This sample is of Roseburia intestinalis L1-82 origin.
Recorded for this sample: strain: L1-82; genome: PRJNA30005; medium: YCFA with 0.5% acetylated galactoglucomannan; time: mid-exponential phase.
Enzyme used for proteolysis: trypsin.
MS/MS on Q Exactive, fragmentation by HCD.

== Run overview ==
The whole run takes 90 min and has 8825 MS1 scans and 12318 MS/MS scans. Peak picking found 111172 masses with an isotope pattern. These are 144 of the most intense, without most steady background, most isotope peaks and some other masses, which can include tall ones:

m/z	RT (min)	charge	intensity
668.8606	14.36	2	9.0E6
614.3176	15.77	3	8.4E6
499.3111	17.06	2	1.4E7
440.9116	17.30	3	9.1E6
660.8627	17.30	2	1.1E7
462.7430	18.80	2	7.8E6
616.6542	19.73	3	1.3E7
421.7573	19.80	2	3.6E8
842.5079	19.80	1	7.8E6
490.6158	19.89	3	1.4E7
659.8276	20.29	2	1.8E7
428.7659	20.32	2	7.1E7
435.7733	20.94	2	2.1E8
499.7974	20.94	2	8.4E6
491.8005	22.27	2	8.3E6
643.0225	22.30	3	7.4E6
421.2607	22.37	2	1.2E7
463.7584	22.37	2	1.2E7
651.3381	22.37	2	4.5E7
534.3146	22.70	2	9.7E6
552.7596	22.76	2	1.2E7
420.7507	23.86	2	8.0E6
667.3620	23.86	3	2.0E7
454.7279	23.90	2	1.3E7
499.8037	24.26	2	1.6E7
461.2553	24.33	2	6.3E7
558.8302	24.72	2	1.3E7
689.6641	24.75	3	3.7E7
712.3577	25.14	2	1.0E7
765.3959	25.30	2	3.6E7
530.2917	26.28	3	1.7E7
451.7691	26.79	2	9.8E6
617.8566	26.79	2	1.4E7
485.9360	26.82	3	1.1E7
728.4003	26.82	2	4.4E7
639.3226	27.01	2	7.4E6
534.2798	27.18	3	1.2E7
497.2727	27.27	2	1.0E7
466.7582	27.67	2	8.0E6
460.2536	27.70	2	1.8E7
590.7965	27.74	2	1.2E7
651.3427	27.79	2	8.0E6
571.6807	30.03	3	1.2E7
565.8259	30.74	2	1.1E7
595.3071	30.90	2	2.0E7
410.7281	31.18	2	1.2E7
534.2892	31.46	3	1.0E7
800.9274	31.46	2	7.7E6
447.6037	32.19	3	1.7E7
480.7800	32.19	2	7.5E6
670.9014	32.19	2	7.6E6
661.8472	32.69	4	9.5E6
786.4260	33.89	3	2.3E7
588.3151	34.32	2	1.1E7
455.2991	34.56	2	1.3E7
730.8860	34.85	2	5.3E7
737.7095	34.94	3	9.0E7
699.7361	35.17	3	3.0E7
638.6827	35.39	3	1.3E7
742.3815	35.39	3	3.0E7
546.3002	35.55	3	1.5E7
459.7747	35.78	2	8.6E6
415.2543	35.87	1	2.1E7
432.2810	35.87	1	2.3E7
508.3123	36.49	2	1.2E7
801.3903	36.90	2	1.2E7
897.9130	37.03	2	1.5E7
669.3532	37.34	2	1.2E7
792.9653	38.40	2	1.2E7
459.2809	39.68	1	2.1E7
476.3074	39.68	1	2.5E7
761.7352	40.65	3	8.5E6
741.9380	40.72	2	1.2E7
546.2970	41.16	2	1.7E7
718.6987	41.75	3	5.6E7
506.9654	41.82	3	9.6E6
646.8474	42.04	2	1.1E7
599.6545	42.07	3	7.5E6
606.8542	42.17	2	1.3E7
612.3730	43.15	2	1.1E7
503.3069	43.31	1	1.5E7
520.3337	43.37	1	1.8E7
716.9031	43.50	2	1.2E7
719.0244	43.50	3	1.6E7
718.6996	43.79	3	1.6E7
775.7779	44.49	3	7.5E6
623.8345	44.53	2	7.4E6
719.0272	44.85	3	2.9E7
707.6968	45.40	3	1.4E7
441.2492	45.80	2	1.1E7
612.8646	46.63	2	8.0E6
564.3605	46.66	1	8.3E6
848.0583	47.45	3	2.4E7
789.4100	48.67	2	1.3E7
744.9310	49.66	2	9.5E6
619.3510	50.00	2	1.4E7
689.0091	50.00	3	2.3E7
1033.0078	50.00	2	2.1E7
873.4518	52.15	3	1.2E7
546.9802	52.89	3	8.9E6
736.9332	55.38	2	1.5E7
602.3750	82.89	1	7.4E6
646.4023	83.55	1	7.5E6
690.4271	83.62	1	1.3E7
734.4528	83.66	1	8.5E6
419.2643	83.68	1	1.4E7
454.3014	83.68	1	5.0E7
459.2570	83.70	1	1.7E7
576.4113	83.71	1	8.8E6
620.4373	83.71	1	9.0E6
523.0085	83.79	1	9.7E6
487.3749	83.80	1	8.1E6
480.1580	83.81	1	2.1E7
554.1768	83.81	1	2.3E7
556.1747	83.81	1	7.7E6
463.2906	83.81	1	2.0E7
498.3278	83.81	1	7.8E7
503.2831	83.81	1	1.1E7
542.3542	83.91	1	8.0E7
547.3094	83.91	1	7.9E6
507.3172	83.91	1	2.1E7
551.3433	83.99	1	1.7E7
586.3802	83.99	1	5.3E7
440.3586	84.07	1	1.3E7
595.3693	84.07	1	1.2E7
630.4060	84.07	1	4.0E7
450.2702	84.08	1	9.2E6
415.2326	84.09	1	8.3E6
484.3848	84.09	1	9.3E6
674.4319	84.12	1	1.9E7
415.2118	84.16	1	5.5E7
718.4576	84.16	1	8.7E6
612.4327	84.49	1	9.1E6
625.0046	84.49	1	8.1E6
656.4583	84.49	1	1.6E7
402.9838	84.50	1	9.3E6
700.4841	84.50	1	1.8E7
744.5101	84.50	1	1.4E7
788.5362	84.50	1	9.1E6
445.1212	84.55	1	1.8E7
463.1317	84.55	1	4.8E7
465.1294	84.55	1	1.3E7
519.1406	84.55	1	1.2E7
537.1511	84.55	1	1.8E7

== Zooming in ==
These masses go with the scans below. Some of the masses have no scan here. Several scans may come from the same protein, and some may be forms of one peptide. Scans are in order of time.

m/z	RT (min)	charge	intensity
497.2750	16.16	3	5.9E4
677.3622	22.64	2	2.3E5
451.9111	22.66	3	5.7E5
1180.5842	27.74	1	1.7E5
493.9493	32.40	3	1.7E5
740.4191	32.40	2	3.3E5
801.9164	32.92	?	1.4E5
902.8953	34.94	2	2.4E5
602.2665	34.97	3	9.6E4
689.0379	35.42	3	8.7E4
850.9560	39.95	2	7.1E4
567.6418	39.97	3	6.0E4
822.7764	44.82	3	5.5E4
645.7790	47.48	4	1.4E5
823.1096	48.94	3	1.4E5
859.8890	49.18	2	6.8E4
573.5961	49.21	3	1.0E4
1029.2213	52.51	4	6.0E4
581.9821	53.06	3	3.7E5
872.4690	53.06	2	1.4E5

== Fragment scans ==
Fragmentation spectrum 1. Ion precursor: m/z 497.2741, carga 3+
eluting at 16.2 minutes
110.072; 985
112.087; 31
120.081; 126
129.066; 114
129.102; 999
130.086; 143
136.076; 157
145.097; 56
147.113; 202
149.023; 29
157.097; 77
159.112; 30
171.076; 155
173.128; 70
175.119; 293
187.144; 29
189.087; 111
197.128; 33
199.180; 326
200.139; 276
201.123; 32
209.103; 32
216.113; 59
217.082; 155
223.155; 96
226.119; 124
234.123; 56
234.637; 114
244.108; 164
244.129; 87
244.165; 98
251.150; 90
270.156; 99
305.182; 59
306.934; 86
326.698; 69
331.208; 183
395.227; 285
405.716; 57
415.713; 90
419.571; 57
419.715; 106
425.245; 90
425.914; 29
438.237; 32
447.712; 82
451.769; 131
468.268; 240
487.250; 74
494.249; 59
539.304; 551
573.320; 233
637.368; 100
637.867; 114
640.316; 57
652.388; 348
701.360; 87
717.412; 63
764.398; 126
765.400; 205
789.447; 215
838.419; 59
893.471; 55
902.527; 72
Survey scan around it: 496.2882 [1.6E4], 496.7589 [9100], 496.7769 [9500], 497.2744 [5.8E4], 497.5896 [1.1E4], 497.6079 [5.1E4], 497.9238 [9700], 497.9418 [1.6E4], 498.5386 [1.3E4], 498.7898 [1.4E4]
Peptide: TDKGWIHIAHGVR
Confidence: high, 99%
Other candidates: n/a
Source protein: 4-O-beta-D-mannosyl-D-glucose phosphorylase (ROSINTL182_05475, C7G6G2)
Interpreted peaks:
110.072; 985 (Imm-H)
112.087; 31 (Imm-R-NH3)
120.081; 126 (?)
129.066; 114 (?)
129.102; 999 (internal-GV-CO)
130.086; 143 (?)
136.076; 157 (?)
145.097; 56 (?)
147.113; 202 (?)
149.023; 29 (?)
157.097; 77 (internal-GV)
159.112; 30 (?)
171.076; 155 (?)
173.128; 70 (?)
175.119; 293 (y1)
187.144; 29 (?)
189.087; 111 (a2)
197.128; 33 (?)
199.180; 326 (?)
200.139; 276 (?)
201.123; 32 (?)
209.103; 32 (internal-AH)
216.113; 59 (internal-GW-CO)
217.082; 155 (b2)
223.155; 96 (internal-IH-CO)
226.119; 124 (?)
234.123; 56 (?)
234.637; 114 (y4^2)
244.108; 164 (internal-GW)
244.129; 87 (internal-DK)
244.165; 98 (?)
251.150; 90 (internal-IH)
270.156; 99 (y5^2)
305.182; 59 (?)
306.934; 86 (?)
326.698; 69 (y6^2)
331.208; 183 (y3)
395.227; 285 (y7^2)
405.716; 57 (?)
415.713; 90 (?)
419.571; 57 (?)
419.715; 106 (b7^2)
425.245; 90 (y11^3)
425.914; 29 (?)
438.237; 32 (?)
447.712; 82 (?)
451.769; 131 (y8^2)
468.268; 240 (y4)
487.250; 74 (?)
494.249; 59 (internal-GWIH)
539.304; 551 (y5)
573.320; 233 (y10^2)
637.368; 100 (y11^2)
637.867; 114 (y11^2 13C)
640.316; 57 (?)
652.388; 348 (y6)
701.360; 87 (b6)
717.412; 63 (?)
764.398; 126 (?)
765.400; 205 (?)
789.447; 215 (y7)
838.419; 59 (b7)
893.471; 55 (?)
902.527; 72 (y8)

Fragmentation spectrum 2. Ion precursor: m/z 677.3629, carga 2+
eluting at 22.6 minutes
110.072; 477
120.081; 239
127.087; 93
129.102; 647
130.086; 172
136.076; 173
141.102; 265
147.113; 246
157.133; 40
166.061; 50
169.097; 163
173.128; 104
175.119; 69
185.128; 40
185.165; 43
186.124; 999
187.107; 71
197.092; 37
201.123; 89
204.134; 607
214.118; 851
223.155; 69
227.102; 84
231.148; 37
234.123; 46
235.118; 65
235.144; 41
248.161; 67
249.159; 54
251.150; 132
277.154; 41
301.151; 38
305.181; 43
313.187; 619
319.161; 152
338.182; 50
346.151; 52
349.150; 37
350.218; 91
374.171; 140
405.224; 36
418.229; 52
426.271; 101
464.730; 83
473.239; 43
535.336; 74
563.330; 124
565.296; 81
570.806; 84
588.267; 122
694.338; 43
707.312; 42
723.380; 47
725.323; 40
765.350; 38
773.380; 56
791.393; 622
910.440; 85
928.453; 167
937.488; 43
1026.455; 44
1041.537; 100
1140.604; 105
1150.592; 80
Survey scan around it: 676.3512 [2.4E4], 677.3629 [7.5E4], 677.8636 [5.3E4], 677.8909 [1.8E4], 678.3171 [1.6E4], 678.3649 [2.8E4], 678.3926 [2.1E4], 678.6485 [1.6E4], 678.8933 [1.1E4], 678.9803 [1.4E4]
Peptide: NVVLHPEFVDGK
Confidence: high, 99%
Other candidates: n/a
Source protein: 4-O-beta-D-mannosyl-D-glucose phosphorylase (ROSINTL182_05475, C7G6G2)
Interpreted peaks:
110.072; 477 (Imm-H)
120.081; 239 (Imm-F)
127.087; 93 (?)
129.102; 647 (y1-H2O)
130.086; 172 (y1-NH3)
136.076; 173 (?)
141.102; 265 (?)
147.113; 246 (y1)
157.133; 40 (?)
166.061; 50 (?)
169.097; 163 (?)
173.128; 104 (?)
175.119; 69 (?)
185.128; 40 (?)
185.165; 43 (?)
186.124; 999 (a2)
187.107; 71 (y2-NH3)
197.092; 37 (b2-NH3)
201.123; 89 (?)
204.134; 607 (y2)
214.118; 851 (b2)
223.155; 69 (internal-LH-CO)
227.102; 84 (internal-PE)
231.148; 37 (?)
234.123; 46 (?)
235.118; 65 (internal-HP)
235.144; 41 (?)
248.161; 67 (?)
249.159; 54 (?)
251.150; 132 (internal-LH)
277.154; 41 (?)
301.151; 38 (y3-H2O)
305.181; 43 (?)
313.187; 619 (b3)
319.161; 152 (y3)
338.182; 50 (?)
346.151; 52 (?)
349.150; 37 (?)
350.218; 91 (internal-VLH)
374.171; 140 (internal-PEF)
405.224; 36 (?)
418.229; 52 (y4)
426.271; 101 (b4)
464.730; 83 (y8^2)
473.239; 43 (internal-PEFV)
535.336; 74 (a5)
563.330; 124 (b5)
565.296; 81 (y5)
570.806; 84 (y10^2)
588.267; 122 (internal-PEFVD)
694.338; 43 (y6)
707.312; 42 (?)
723.380; 47 (?)
725.323; 40 (?)
765.350; 38 (?)
773.380; 56 (y7-H2O)
791.393; 622 (y7)
910.440; 85 (y8-H2O)
928.453; 167 (y8)
937.488; 43 (?)
1026.455; 44 (?)
1041.537; 100 (y9)
1140.604; 105 (y10)
1150.592; 80 (b10)

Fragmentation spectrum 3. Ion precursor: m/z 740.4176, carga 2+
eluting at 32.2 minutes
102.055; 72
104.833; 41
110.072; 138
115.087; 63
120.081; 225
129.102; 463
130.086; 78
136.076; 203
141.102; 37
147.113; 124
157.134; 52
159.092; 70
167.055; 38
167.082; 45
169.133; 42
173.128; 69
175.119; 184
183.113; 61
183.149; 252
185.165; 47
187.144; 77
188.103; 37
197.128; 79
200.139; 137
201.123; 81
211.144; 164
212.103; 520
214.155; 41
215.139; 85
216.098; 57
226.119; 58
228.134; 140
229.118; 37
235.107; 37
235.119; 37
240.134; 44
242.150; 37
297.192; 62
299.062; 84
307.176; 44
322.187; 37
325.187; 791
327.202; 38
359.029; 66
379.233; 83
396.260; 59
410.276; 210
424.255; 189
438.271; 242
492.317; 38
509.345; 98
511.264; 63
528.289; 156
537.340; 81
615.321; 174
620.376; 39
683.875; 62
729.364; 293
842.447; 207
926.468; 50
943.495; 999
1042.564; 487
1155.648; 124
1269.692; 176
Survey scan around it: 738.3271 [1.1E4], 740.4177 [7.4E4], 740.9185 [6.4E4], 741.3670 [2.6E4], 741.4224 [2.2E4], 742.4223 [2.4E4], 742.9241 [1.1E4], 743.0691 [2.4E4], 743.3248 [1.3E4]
Peptide: LPNLVTLNSPQQR
Confidence: high, 99%
Other candidates: n/a
Source protein: 4-O-beta-D-mannosyl-D-glucose phosphorylase (ROSINTL182_05475, C7G6G2)
Interpreted peaks:
102.055; 72 (?)
104.833; 41 (?)
110.072; 138 (?)
115.087; 63 (?)
120.081; 225 (?)
129.102; 463 (?)
130.086; 78 (?)
136.076; 203 (?)
141.102; 37 (?)
147.113; 124 (?)
157.134; 52 (?)
159.092; 70 (?)
167.055; 38 (?)
167.082; 45 (?)
169.133; 42 (?)
173.128; 69 (internal-VT-CO)
175.119; 184 (y1)
183.113; 61 (internal-VT-H2O)
183.149; 252 (a2)
185.165; 47 (?)
187.144; 77 (internal-TL-CO)
188.103; 37 (?)
197.128; 79 (internal-TL-H2O)
200.139; 137 (internal-NL-CO)
201.123; 81 (internal-VT)
211.144; 164 (b2)
212.103; 520 (internal-PN)
214.155; 41 (?)
215.139; 85 (internal-TL)
216.098; 57 (?)
226.119; 58 (internal-PQ)
228.134; 140 (internal-NL)
229.118; 37 (?)
235.107; 37 (?)
235.119; 37 (?)
240.134; 44 (?)
242.150; 37 (?)
297.192; 62 (a3)
299.062; 84 (?)
307.176; 44 (b3-H2O)
322.187; 37 (?)
325.187; 791 (b3)
327.202; 38 (internal-NLV)
359.029; 66 (?)
379.233; 83 (?)
396.260; 59 (?)
410.276; 210 (a4)
424.255; 189 (internal-PNLV)
438.271; 242 (b4)
492.317; 38 (?)
509.345; 98 (a5)
511.264; 63 (y4-NH3)
528.289; 156 (y4)
537.340; 81 (b5)
615.321; 174 (y5)
620.376; 39 (b6-H2O)
683.875; 62 (y12^2)
729.364; 293 (y6)
842.447; 207 (y7)
926.468; 50 (y8-NH3)
943.495; 999 (y8)
1042.564; 487 (y9)
1155.648; 124 (y10)
1269.692; 176 (y11)

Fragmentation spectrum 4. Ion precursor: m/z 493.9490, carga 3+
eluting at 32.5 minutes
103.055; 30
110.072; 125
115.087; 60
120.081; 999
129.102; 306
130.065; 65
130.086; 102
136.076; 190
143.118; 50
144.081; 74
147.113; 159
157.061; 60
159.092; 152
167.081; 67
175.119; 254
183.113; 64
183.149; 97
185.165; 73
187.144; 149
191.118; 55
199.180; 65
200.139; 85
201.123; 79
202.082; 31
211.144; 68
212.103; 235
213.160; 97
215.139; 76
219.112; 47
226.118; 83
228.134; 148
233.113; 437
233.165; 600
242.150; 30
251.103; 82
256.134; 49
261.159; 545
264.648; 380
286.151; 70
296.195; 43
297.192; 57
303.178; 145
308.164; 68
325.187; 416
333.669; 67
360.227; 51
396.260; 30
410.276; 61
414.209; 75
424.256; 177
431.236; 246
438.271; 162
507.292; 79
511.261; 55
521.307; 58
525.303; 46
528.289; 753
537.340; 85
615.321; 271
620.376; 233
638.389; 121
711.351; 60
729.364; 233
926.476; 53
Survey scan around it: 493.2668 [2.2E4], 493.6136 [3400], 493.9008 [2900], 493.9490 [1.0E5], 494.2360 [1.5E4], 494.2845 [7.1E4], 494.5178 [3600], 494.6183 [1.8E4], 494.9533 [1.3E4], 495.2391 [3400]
The same neutral mass as scan 3, in a different charge state and at about the same time. The peaks in common include that scan's b2, b3, b4, b5, y1, y4, y5 and y6.
Peptide: LPNLVTLNSPQQR
Confidence: high, 99%
Other candidates: n/a
Source protein: 4-O-beta-D-mannosyl-D-glucose phosphorylase (ROSINTL182_05475, C7G6G2)
Interpreted peaks:
103.055; 30 (?)
110.072; 125 (?)
115.087; 60 (?)
120.081; 999 (?)
129.102; 306 (?)
130.065; 65 (?)
130.086; 102 (?)
136.076; 190 (?)
143.118; 50 (?)
144.081; 74 (?)
147.113; 159 (?)
157.061; 60 (?)
159.092; 152 (?)
167.081; 67 (?)
175.119; 254 (y1)
183.113; 64 (?)
183.149; 97 (a2)
185.165; 73 (?)
187.144; 149 (?)
191.118; 55 (?)
199.180; 65 (?)
200.139; 85 (?)
201.123; 79 (?)
202.082; 31 (?)
211.144; 68 (b2)
212.103; 235 (?)
213.160; 97 (?)
215.139; 76 (?)
219.112; 47 (?)
226.118; 83 (?)
228.134; 148 (?)
233.113; 437 (?)
233.165; 600 (?)
242.150; 30 (?)
251.103; 82 (?)
256.134; 49 (y4-NH3^2)
261.159; 545 (?)
264.648; 380 (y4^2)
286.151; 70 (y2-NH3)
296.195; 43 (?)
297.192; 57 (a3)
303.178; 145 (y2)
308.164; 68 (y5^2)
325.187; 416 (b3)
333.669; 67 (?)
360.227; 51 (?)
396.260; 30 (?)
410.276; 61 (a4)
414.209; 75 (y3-NH3)
424.256; 177 (internal-PNLV)
431.236; 246 (y3)
438.271; 162 (b4)
507.292; 79 (?)
511.261; 55 (y4-NH3)
521.307; 58 (?)
525.303; 46 (internal-PNLVT)
528.289; 753 (y4)
537.340; 85 (b5)
615.321; 271 (y5)
620.376; 233 (b6-H2O)
638.389; 121 (b6)
711.351; 60 (y6-H2O)
729.364; 233 (y6)
926.476; 53 (y8-NH3)

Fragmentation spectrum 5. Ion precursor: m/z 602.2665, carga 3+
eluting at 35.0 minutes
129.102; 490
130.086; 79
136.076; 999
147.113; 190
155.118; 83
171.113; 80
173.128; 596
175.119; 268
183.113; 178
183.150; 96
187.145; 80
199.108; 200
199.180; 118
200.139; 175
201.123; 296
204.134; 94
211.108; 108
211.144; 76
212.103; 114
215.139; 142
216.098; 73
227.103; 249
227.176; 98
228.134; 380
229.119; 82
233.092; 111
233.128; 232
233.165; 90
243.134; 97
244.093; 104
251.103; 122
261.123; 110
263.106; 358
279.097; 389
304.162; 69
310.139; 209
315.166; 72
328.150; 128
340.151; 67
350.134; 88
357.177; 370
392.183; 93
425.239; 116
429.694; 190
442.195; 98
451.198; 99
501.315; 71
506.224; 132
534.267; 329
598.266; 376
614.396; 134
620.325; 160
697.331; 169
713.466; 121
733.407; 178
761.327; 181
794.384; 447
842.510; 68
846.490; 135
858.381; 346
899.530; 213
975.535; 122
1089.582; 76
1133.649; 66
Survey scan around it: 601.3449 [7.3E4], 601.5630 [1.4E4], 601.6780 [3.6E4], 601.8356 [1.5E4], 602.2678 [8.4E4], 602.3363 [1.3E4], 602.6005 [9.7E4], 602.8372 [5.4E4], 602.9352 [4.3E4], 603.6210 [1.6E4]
Peptide: YDLNPETNPYFM(+15.99)ER
Confidence: high, 99%
Other candidates: n/a
Source protein: 4-O-beta-D-mannosyl-D-glucose phosphorylase (ROSINTL182_05475, C7G6G2)
Interpreted peaks:
129.102; 490 (?)
130.086; 79 (?)
136.076; 999 (Imm-Y)
147.113; 190 (?)
155.118; 83 (?)
171.113; 80 (?)
173.128; 596 (?)
175.119; 268 (y1)
183.113; 178 (?)
183.150; 96 (?)
187.145; 80 (?)
199.108; 200 (?)
199.180; 118 (?)
200.139; 175 (?)
201.123; 296 (?)
204.134; 94 (?)
211.108; 108 (?)
211.144; 76 (?)
212.103; 114 (?)
215.139; 142 (?)
216.098; 73 (?)
227.103; 249 (?)
227.176; 98 (?)
228.134; 380 (?)
229.119; 82 (?)
233.092; 111 (?)
233.128; 232 (?)
233.165; 90 (?)
243.134; 97 (?)
244.093; 104 (?)
251.103; 122 (a2)
261.123; 110 (?)
263.106; 358 (?)
279.097; 389 (b2)
304.162; 69 (y2)
310.139; 209 (internal-PET-H2O)
315.166; 72 (?)
328.150; 128 (internal-PET)
340.151; 67 (?)
350.134; 88 (?)
357.177; 370 (?)
392.183; 93 (b3)
425.239; 116 (?)
429.694; 190 (y6^2)
442.195; 98 (internal-NPET)
451.198; 99 (y3)
501.315; 71 (?)
506.224; 132 (b4)
534.267; 329 (y4-CH4SO)
598.266; 376 (y4)
614.396; 134 (?)
620.325; 160 (?)
697.331; 169 (y5-CH4SO)
713.466; 121 (?)
733.407; 178 (?)
761.327; 181 (y5)
794.384; 447 (y6-CH4SO)
842.510; 68 (?)
846.490; 135 (?)
858.381; 346 (y6)
899.530; 213 (?)
975.535; 122 (?)
1089.582; 76 (?)
1133.649; 66 (?)
Probable co-eluting peptide: AAYGEVLNVIR/2 at m/z 602.84, with y4 501.315, y5 614.396, y6 713.466, y7 842.510, y8 899.530

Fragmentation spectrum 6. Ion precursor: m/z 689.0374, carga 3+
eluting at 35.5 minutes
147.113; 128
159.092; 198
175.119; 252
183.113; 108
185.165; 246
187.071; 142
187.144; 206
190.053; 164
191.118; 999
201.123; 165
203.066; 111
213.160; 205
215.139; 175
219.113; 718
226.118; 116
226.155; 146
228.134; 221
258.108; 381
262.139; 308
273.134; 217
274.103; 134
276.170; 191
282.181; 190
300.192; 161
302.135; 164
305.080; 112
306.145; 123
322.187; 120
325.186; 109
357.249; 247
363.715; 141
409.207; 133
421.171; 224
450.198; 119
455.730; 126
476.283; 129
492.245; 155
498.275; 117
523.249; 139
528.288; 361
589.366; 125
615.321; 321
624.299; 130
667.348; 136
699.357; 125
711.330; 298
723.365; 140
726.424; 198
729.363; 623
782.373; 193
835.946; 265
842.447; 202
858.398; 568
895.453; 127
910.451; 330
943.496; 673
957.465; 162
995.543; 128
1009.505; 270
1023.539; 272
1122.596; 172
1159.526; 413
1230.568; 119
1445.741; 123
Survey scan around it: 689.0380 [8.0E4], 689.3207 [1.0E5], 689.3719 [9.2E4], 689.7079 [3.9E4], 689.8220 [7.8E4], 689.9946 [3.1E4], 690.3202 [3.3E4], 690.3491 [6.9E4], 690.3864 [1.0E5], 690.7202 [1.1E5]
Against scan 4, this peptide measures about 585.27 Da heavier. The peaks in common include that scan's y1, y4, y5 and y6. Shifted by that mass: that scan's b3 to 910.451 (b7 here), b4 to 1023.539 (b8 here), b5 to 1122.596 (b9 here).
Peptide: NWERLPNLVTLNSPQQR
Confidence: high, 99%
Other candidates: n/a
Source protein: 4-O-beta-D-mannosyl-D-glucose phosphorylase (ROSINTL182_05475, C7G6G2)
Interpreted peaks:
147.113; 128 (?)
159.092; 198 (Imm-W)
175.119; 252 (y1)
183.113; 108 (?)
185.165; 246 (?)
187.071; 142 (?)
187.144; 206 (?)
190.053; 164 (?)
191.118; 999 (?)
201.123; 165 (?)
203.066; 111 (?)
213.160; 205 (?)
215.139; 175 (?)
219.113; 718 (?)
226.118; 116 (?)
226.155; 146 (?)
228.134; 221 (?)
258.108; 381 (?)
262.139; 308 (?)
273.134; 217 (a2)
274.103; 134 (?)
276.170; 191 (?)
282.181; 190 (?)
300.192; 161 (?)
302.135; 164 (?)
305.080; 112 (?)
306.145; 123 (?)
322.187; 120 (?)
325.186; 109 (internal-LPN)
357.249; 247 (?)
363.715; 141 (?)
409.207; 133 (?)
421.171; 224 (?)
450.198; 119 (?)
455.730; 126 (b7^2)
476.283; 129 (?)
492.245; 155 (?)
498.275; 117 (?)
523.249; 139 (?)
528.288; 361 (y4)
589.366; 125 (?)
615.321; 321 (y5)
624.299; 130 (?)
667.348; 136 (?)
699.357; 125 (b5)
711.330; 298 (?)
723.365; 140 (?)
726.424; 198 (?)
729.363; 623 (y6)
782.373; 193 (?)
835.946; 265 (?)
842.447; 202 (y7)
858.398; 568 (?)
895.453; 127 (?)
910.451; 330 (b7)
943.496; 673 (y8)
957.465; 162 (?)
995.543; 128 (a8)
1009.505; 270 (?)
1023.539; 272 (b8)
1122.596; 172 (b9)
1159.526; 413 (?)
1230.568; 119 (?)
1445.741; 123 (?)

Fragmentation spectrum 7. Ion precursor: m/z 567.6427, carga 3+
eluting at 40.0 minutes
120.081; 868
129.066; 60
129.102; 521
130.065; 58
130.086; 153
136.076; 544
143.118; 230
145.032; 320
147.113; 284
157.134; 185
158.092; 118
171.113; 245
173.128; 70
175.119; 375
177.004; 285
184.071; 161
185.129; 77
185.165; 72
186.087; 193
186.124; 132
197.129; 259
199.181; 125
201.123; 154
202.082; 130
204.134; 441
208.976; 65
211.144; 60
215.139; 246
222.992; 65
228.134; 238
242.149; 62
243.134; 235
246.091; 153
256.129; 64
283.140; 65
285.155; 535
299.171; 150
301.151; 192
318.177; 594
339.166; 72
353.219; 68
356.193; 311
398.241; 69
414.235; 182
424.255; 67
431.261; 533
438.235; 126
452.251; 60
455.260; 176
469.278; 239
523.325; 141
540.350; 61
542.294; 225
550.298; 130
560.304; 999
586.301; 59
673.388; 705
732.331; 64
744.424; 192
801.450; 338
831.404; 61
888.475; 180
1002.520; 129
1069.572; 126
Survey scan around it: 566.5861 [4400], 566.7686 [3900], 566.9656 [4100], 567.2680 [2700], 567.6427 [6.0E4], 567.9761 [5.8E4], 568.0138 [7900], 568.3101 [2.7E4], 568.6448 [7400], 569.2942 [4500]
Peptide: LGINAVMNSGAIELNGK
Confidence: high, 99%
Other candidates: n/a
Source protein: 4-O-beta-D-mannosyl-D-glucose phosphorylase (ROSINTL182_05475, C7G6G2)
Interpreted peaks:
120.081; 868 (?)
129.066; 60 (internal-GA)
129.102; 521 (y1-H2O)
130.065; 58 (?)
130.086; 153 (y1-NH3)
136.076; 544 (?)
143.118; 230 (a2)
145.032; 320 (?)
147.113; 284 (y1)
157.134; 185 (internal-AI-CO)
158.092; 118 (internal-NA-CO)
171.113; 245 (b2)
173.128; 70 (?)
175.119; 375 (?)
177.004; 285 (?)
184.071; 161 (internal-NS-H2O)
185.129; 77 (internal-AI)
185.165; 72 (?)
186.087; 193 (internal-NA)
186.124; 132 (y2-H2O)
197.129; 259 (?)
199.181; 125 (?)
201.123; 154 (?)
202.082; 130 (internal-NS)
204.134; 441 (y2)
208.976; 65 (?)
211.144; 60 (?)
215.139; 246 (internal-IE-CO)
222.992; 65 (?)
228.134; 238 (internal-IN)
242.149; 62 (internal-GAI)
243.134; 235 (internal-IE)
246.091; 153 (internal-MN)
256.129; 64 (?)
283.140; 65 (?)
285.155; 535 (internal-GIN)
299.171; 150 (internal-INA)
301.151; 192 (y3-NH3)
318.177; 594 (y3)
339.166; 72 (?)
353.219; 68 (?)
356.193; 311 (internal-GINA)
398.241; 69 (b4)
414.235; 182 (y4-NH3)
424.255; 67 (?)
431.261; 533 (y4)
438.235; 126 (?)
452.251; 60 (b5-NH3)
455.260; 176 (?)
469.278; 239 (b5)
523.325; 141 (?)
540.350; 61 (?)
542.294; 225 (y5-H2O)
550.298; 130 (?)
560.304; 999 (y5)
586.301; 59 (?)
673.388; 705 (y6)
732.331; 64 (?)
744.424; 192 (y7)
801.450; 338 (y8)
831.404; 61 (?)
888.475; 180 (y9)
1002.520; 129 (y10)
1069.572; 126 (?)

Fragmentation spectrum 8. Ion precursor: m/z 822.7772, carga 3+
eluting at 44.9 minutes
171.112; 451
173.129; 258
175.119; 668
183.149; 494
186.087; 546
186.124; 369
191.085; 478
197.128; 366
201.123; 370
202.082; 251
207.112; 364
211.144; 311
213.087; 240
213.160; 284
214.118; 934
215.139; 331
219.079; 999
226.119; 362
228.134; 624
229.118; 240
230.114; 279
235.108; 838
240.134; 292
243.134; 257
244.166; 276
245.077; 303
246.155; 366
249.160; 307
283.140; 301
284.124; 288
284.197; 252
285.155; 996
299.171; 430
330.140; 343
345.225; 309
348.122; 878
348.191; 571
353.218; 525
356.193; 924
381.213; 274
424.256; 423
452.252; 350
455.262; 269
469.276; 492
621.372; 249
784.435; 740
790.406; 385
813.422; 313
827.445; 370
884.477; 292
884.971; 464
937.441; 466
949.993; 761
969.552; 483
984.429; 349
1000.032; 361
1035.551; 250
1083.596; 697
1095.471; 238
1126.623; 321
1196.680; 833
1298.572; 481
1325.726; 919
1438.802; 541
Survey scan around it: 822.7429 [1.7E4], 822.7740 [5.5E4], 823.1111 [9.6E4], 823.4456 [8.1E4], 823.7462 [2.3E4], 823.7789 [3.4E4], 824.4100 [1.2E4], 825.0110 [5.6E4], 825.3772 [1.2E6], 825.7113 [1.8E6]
Against scan 7, the neutral mass is about 765.40 Da heavier. Shared peaks include that scan's b2 and b5. Moved by the same mass: scan 7's y2 to 969.552 (y8 here), y3 to 1083.596 (y9 here), y4 to 1196.680 (y10 here), y5 to 1325.726 (y11 here), y6 to 1438.802 (y12 here).
Peptide: LGINAVMNSGAIELNGKYYLVAR
Confidence: high, 99%
Other candidates: n/a
Source protein: 4-O-beta-D-mannosyl-D-glucose phosphorylase (ROSINTL182_05475, C7G6G2)
Interpreted peaks:
171.112; 451 (b2)
173.129; 258 (?)
175.119; 668 (y1)
183.149; 494 (?)
186.087; 546 (?)
186.124; 369 (?)
191.085; 478 (?)
197.128; 366 (?)
201.123; 370 (?)
202.082; 251 (?)
207.112; 364 (?)
211.144; 311 (?)
213.087; 240 (?)
213.160; 284 (?)
214.118; 934 (?)
215.139; 331 (?)
219.079; 999 (?)
226.119; 362 (?)
228.134; 624 (?)
229.118; 240 (?)
230.114; 279 (?)
235.108; 838 (?)
240.134; 292 (?)
243.134; 257 (?)
244.166; 276 (?)
245.077; 303 (?)
246.155; 366 (y2)
249.160; 307 (?)
283.140; 301 (?)
284.124; 288 (?)
284.197; 252 (b3)
285.155; 996 (internal-GIN)
299.171; 430 (internal-INA)
330.140; 343 (internal-NSGA)
345.225; 309 (y3)
348.122; 878 (?)
348.191; 571 (?)
353.218; 525 (?)
356.193; 924 (internal-GINA)
381.213; 274 (b4-NH3)
424.256; 423 (?)
452.252; 350 (b5-NH3)
455.262; 269 (?)
469.276; 492 (b5)
621.372; 249 (y5)
784.435; 740 (y6)
790.406; 385 (?)
813.422; 313 (b8)
827.445; 370 (y15^2)
884.477; 292 (y16^2)
884.971; 464 (y16^2 13C)
937.441; 466 (?)
949.993; 761 (y17^2)
969.552; 483 (y8)
984.429; 349 (?)
1000.032; 361 (?)
1035.551; 250 (?)
1083.596; 697 (y9)
1095.471; 238 (?)
1126.623; 321 (?)
1196.680; 833 (y10)
1298.572; 481 (?)
1325.726; 919 (y11)
1438.802; 541 (y12)

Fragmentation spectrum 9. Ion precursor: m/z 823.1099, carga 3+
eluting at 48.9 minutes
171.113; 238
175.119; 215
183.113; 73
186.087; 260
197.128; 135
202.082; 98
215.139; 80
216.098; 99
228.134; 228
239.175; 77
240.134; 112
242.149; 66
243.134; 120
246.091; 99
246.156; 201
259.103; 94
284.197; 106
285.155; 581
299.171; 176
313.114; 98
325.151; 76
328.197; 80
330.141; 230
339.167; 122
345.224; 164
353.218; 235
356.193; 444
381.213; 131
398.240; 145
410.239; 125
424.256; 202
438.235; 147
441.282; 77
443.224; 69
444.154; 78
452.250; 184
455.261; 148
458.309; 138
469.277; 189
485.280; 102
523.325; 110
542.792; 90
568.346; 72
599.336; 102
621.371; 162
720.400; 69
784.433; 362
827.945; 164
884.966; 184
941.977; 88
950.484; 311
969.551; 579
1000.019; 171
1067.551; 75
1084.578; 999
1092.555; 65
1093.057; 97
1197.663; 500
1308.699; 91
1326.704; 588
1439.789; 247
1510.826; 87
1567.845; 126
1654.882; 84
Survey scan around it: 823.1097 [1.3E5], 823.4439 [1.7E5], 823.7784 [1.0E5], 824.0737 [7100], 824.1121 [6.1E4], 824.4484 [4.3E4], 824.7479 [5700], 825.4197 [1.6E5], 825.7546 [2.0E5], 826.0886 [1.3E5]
Against scan 8, this peptide measures about 1.00 Da heavier. Recurring here: scan 8's b3, b5, y1, y2, y3, y5, y6 and y8. Moved by the same mass, divided by the ion's charge: that scan's y9 to 1084.578, y10 to 1197.663, y11 to 1326.704, y12 to 1439.789, y15^2 to 827.945.
Peptide: LGINAVMNSGAIELN(+0.98)GKYYLVAR
Confidence: high, 99%
Other candidates: n/a
Source protein: 4-O-beta-D-mannosyl-D-glucose phosphorylase (ROSINTL182_05475, C7G6G2)
Interpreted peaks:
171.113; 238 (b2)
175.119; 215 (y1)
183.113; 73 (?)
186.087; 260 (internal-NA)
197.128; 135 (?)
202.082; 98 (internal-NS)
215.139; 80 (internal-IE-CO)
216.098; 99 (internal-SGA)
228.134; 228 (internal-IN)
239.175; 77 (?)
240.134; 112 (?)
242.149; 66 (internal-GAI)
243.134; 120 (internal-IE)
246.091; 99 (internal-MN)
246.156; 201 (y2)
259.103; 94 (internal-NSG)
284.197; 106 (b3)
285.155; 581 (internal-GIN)
299.171; 176 (internal-INA)
313.114; 98 (?)
325.151; 76 (?)
328.197; 80 (y3-NH3)
330.141; 230 (internal-NSGA)
339.167; 122 (?)
345.224; 164 (y3)
353.218; 235 (?)
356.193; 444 (internal-GINA)
381.213; 131 (b4-NH3)
398.240; 145 (b4)
410.239; 125 (?)
424.256; 202 (?)
438.235; 147 (?)
441.282; 77 (y4-NH3)
443.224; 69 (?)
444.154; 78 (?)
452.250; 184 (b5-NH3)
455.261; 148 (?)
458.309; 138 (y4)
469.277; 189 (b5)
485.280; 102 (y8^2)
523.325; 110 (?)
542.792; 90 (y9^2)
568.346; 72 (b6)
599.336; 102 (y10^2)
621.371; 162 (y5)
720.400; 69 (y12^2)
784.433; 362 (y6)
827.945; 164 (y15^2)
884.966; 184 (y16^2)
941.977; 88 (y17-NH3^2)
950.484; 311 (y17^2)
969.551; 579 (y8)
1000.019; 171 (y18^2)
1067.551; 75 (y9-NH3)
1084.578; 999 (y9)
1092.555; 65 (y20^2)
1093.057; 97 (y20^2 13C)
1197.663; 500 (y10)
1308.699; 91 (y11-H2O)
1326.704; 588 (y11)
1439.789; 247 (y12)
1510.826; 87 (y13)
1567.845; 126 (y14)
1654.882; 84 (y15)

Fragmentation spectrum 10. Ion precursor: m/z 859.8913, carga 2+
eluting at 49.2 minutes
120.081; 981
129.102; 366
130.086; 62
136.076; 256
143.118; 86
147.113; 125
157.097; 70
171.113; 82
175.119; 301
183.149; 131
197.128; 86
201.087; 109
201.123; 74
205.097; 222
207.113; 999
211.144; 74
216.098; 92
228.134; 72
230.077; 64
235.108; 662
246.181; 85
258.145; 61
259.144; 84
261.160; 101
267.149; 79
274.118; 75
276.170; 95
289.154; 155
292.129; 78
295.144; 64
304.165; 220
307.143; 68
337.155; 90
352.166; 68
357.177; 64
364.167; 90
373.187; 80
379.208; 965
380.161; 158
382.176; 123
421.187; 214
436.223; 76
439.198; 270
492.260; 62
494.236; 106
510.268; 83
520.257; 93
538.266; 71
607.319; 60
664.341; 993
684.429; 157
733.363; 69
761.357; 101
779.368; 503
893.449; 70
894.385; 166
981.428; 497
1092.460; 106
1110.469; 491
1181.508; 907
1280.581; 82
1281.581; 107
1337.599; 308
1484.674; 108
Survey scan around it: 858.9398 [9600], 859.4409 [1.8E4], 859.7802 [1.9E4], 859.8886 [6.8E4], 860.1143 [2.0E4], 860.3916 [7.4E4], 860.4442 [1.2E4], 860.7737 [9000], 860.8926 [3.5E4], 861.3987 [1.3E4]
Peptide: SFFGVAESDN(+0.98)GIDGFR
Confidence: high, 99%
Other candidates: n/a
Source protein: 4-O-beta-D-mannosyl-D-glucose phosphorylase (ROSINTL182_05475, C7G6G2)
Interpreted peaks:
120.081; 981 (Imm-F)
129.102; 366 (internal-GV-CO)
130.086; 62 (?)
136.076; 256 (?)
143.118; 86 (internal-VA-CO)
147.113; 125 (?)
157.097; 70 (internal-GV)
171.113; 82 (internal-VA)
175.119; 301 (y1)
183.149; 131 (?)
197.128; 86 (?)
201.087; 109 (internal-AE)
201.123; 74 (?)
205.097; 222 (internal-FG)
207.113; 999 (a2)
211.144; 74 (?)
216.098; 92 (?)
228.134; 72 (internal-GVA)
230.077; 64 (?)
235.108; 662 (b2)
246.181; 85 (?)
258.145; 61 (?)
259.144; 84 (?)
261.160; 101 (?)
267.149; 79 (internal-FF-CO)
274.118; 75 (?)
276.170; 95 (?)
289.154; 155 (?)
292.129; 78 (?)
295.144; 64 (internal-FF)
304.165; 220 (internal-FGV)
307.143; 68 (?)
337.155; 90 (?)
352.166; 68 (internal-FFG)
357.177; 64 (internal-GVAE)
364.167; 90 (b3-H2O)
373.187; 80 (?)
379.208; 965 (y3)
380.161; 158 (?)
382.176; 123 (b3)
421.187; 214 (b4-H2O)
436.223; 76 (?)
439.198; 270 (b4)
492.260; 62 (?)
494.236; 106 (y4)
510.268; 83 (a5)
520.257; 93 (b5-H2O)
538.266; 71 (b5)
607.319; 60 (y5)
664.341; 993 (y6)
684.429; 157 (?)
733.363; 69 (?)
761.357; 101 (y7-H2O)
779.368; 503 (y7)
893.449; 70 (?)
894.385; 166 (?)
981.428; 497 (y9)
1092.460; 106 (y10-H2O)
1110.469; 491 (y10)
1181.508; 907 (y11)
1280.581; 82 (y12)
1281.581; 107 (y12 13C)
1337.599; 308 (y13)
1484.674; 108 (y14)

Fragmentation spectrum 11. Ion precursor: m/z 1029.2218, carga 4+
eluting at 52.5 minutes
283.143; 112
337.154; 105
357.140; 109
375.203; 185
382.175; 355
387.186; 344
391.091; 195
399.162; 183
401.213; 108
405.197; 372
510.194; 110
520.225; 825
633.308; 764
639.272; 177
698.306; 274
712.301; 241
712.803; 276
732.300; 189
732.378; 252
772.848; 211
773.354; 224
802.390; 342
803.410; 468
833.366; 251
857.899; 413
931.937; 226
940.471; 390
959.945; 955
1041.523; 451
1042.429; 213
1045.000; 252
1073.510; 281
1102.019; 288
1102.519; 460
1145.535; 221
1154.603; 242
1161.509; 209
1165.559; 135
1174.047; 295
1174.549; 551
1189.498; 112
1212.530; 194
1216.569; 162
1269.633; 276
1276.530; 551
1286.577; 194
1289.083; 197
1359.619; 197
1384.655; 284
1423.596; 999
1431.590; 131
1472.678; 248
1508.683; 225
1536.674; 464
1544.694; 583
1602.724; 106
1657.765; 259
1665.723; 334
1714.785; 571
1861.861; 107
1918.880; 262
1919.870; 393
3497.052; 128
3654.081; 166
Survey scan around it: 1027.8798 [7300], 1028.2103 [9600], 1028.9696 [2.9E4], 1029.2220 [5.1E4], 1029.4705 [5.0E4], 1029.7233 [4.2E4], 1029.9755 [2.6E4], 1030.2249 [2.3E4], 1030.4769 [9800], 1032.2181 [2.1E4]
Peptide: YAFYTRPM(+15.99)DDFIETGSGGGIGFGLC(+57.02)DDITHAVIDEEK as its M+1 isotope
Confidence: high, 99%
Other candidates: n/a
Source protein: 4-O-beta-D-mannosyl-D-glucose phosphorylase (ROSINTL182_05475, C7G6G2)
Interpreted peaks:
283.143; 112 (?)
337.154; 105 (?)
357.140; 109 (?)
375.203; 185 (internal-GIGF)
382.175; 355 (b3)
387.186; 344 (y3-H2O)
391.091; 195 (internal-C(+57.02)DD)
399.162; 183 (?)
401.213; 108 (?)
405.197; 372 (y3)
510.194; 110 (?)
520.225; 825 (y4)
633.308; 764 (y5)
639.272; 177 (?)
698.306; 274 (?)
712.301; 241 (b11^2)
712.803; 276 (b11^2 13C)
732.300; 189 (?)
732.378; 252 (y6)
772.848; 211 (y13^2)
773.354; 224 (y13^2 13C)
802.390; 342 (b6)
803.410; 468 (y7)
833.366; 251 (b13^2)
857.899; 413 (y15^2)
931.937; 226 (?)
940.471; 390 (y8)
959.945; 955 (y17^2)
1041.523; 451 (y9)
1042.429; 213 (?)
1045.000; 252 (y19^2)
1073.510; 281 (y20^2)
1102.019; 288 (y21^2)
1102.519; 460 (y21^2 13C)
1145.535; 221 (y22^2)
1154.603; 242 (y10)
1161.509; 209 (b9)
1165.559; 135 (?)
1174.047; 295 (y23^2)
1174.549; 551 (y23^2 13C)
1189.498; 112 (?)
1212.530; 194 (b10-CH4SO)
1216.569; 162 (?)
1269.633; 276 (y11)
1276.530; 551 (b10)
1286.577; 194 (?)
1289.083; 197 (y25^2)
1359.619; 197 (?)
1384.655; 284 (y12)
1423.596; 999 (b11)
1431.590; 131 (?)
1472.678; 248 (b12-CH4SO)
1508.683; 225 (a12)
1536.674; 464 (b12)
1544.694; 583 (y13)
1602.724; 106 (?)
1657.765; 259 (y14)
1665.723; 334 (b13)
1714.785; 571 (y15)
1861.861; 107 (y16)
1918.880; 262 (y17)
1919.870; 393 (y17 13C)
3497.052; 128 (?)
3654.081; 166 (?)

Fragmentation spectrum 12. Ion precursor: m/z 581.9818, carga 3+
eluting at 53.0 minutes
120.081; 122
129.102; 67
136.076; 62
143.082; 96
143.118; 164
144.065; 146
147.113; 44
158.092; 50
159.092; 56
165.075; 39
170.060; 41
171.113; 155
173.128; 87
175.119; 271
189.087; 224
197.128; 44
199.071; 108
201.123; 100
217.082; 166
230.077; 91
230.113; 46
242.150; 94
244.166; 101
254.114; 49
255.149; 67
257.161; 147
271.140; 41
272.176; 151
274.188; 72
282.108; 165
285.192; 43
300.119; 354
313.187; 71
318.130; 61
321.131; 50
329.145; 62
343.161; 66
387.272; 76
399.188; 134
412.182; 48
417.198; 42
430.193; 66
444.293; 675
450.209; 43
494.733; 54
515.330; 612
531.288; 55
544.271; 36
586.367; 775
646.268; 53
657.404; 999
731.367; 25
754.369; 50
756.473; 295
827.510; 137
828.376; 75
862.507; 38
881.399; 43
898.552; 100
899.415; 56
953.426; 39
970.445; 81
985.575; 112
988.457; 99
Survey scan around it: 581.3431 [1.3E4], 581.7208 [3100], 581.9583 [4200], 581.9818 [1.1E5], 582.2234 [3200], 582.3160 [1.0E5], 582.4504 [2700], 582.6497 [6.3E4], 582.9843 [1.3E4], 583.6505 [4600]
Peptide: DTTVNDLSAAVAAAGIVR
Confidence: high, 99%
Other candidates: n/a
Source protein: 4-O-beta-D-mannosyl-D-glucose phosphorylase (ROSINTL182_05475, C7G6G2)
Interpreted peaks:
120.081; 122 (?)
129.102; 67 (?)
136.076; 62 (?)
143.082; 96 (internal-AA)
143.118; 164 (internal-AV-CO)
144.065; 146 (?)
147.113; 44 (?)
158.092; 50 (y1-NH3)
159.092; 56 (?)
165.075; 39 (?)
170.060; 41 (?)
171.113; 155 (internal-AV)
173.128; 87 (internal-TV-CO)
175.119; 271 (y1)
189.087; 224 (a2)
197.128; 44 (?)
199.071; 108 (b2-H2O)
201.123; 100 (internal-TV)
217.082; 166 (b2)
230.077; 91 (internal-ND)
230.113; 46 (internal-SAA)
242.150; 94 (internal-AAV)
244.166; 101 (?)
254.114; 49 (?)
255.149; 67 (?)
257.161; 147 (y2-NH3)
271.140; 41 (internal-AAAG)
272.176; 151 (?)
274.188; 72 (y2)
282.108; 165 (?)
285.192; 43 (?)
300.119; 354 (b3-H2O)
313.187; 71 (internal-AAVA)
318.130; 61 (b3)
321.131; 50 (?)
329.145; 62 (internal-VND)
343.161; 66 (internal-NDL)
387.272; 76 (y3)
399.188; 134 (b4-H2O)
412.182; 48 (?)
417.198; 42 (b4)
430.193; 66 (internal-TVND)
444.293; 675 (y4)
450.209; 43 (?)
494.733; 54 (?)
515.330; 612 (y5)
531.288; 55 (?)
544.271; 36 (?)
586.367; 775 (y6)
646.268; 53 (b6)
657.404; 999 (y7)
731.367; 25 (?)
754.369; 50 (?)
756.473; 295 (y8)
827.510; 137 (y9)
828.376; 75 (b8-H2O)
862.507; 38 (?)
881.399; 43 (?)
898.552; 100 (y10)
899.415; 56 (b9-H2O)
953.426; 39 (?)
970.445; 81 (b10-H2O)
985.575; 112 (y11)
988.457; 99 (b10)

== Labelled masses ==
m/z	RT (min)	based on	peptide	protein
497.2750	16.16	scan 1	TDKGWIHIAHGVR	4-O-beta-D-mannosyl-D-glucose phosphorylase (C7G6G2)
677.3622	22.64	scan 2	NVVLHPEFVDGK	4-O-beta-D-mannosyl-D-glucose phosphorylase (C7G6G2)
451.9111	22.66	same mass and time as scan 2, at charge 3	NVVLHPEFVDGK	4-O-beta-D-mannosyl-D-glucose phosphorylase (C7G6G2)
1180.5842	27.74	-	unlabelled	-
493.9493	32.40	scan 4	LPNLVTLNSPQQR	4-O-beta-D-mannosyl-D-glucose phosphorylase (C7G6G2)
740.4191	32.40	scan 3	LPNLVTLNSPQQR	4-O-beta-D-mannosyl-D-glucose phosphorylase (C7G6G2)
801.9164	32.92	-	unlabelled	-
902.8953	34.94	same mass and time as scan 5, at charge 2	YDLNPETNPYFM(+15.99)ER	4-O-beta-D-mannosyl-D-glucose phosphorylase (C7G6G2)
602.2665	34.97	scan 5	YDLNPETNPYFM(+15.99)ER	4-O-beta-D-mannosyl-D-glucose phosphorylase (C7G6G2)
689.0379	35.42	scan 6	NWERLPNLVTLNSPQQR	4-O-beta-D-mannosyl-D-glucose phosphorylase (C7G6G2)
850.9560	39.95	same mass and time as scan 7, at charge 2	LGINAVMNSGAIELNGK	4-O-beta-D-mannosyl-D-glucose phosphorylase (C7G6G2)
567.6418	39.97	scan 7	LGINAVMNSGAIELNGK	4-O-beta-D-mannosyl-D-glucose phosphorylase (C7G6G2)
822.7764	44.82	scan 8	LGINAVMNSGAIELNGKYYLVAR	4-O-beta-D-mannosyl-D-glucose phosphorylase (C7G6G2)
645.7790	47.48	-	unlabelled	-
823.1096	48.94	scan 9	LGINAVMNSGAIELN(+0.98)GKYYLVAR	4-O-beta-D-mannosyl-D-glucose phosphorylase (C7G6G2)
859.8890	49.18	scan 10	SFFGVAESDN(+0.98)GIDGFR	4-O-beta-D-mannosyl-D-glucose phosphorylase (C7G6G2)
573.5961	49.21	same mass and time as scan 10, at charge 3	SFFGVAESDN(+0.98)GIDGFR	4-O-beta-D-mannosyl-D-glucose phosphorylase (C7G6G2)
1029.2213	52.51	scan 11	YAFYTRPM(+15.99)DDFIETGSGGGIGFGLC(+57.02)DDITHAVIDEEK as its M+1 isotope	4-O-beta-D-mannosyl-D-glucose phosphorylase (C7G6G2)
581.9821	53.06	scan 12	DTTVNDLSAAVAAAGIVR	4-O-beta-D-mannosyl-D-glucose phosphorylase (C7G6G2)
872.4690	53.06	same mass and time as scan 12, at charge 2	DTTVNDLSAAVAAAGIVR	4-O-beta-D-mannosyl-D-glucose phosphorylase (C7G6G2)

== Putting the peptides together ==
- Scans 1, 2, 3, 4, 5, 6, 7, 8, 9, 10, 11 and 12: 10 peptides of 4-O-beta-D-mannosyl-D-glucose phosphorylase (ROSINTL182_05475, C7G6G2). These scans cover residues 55-91, 99-114, 155-172, 178-243 and 267-279 of its 397 residues.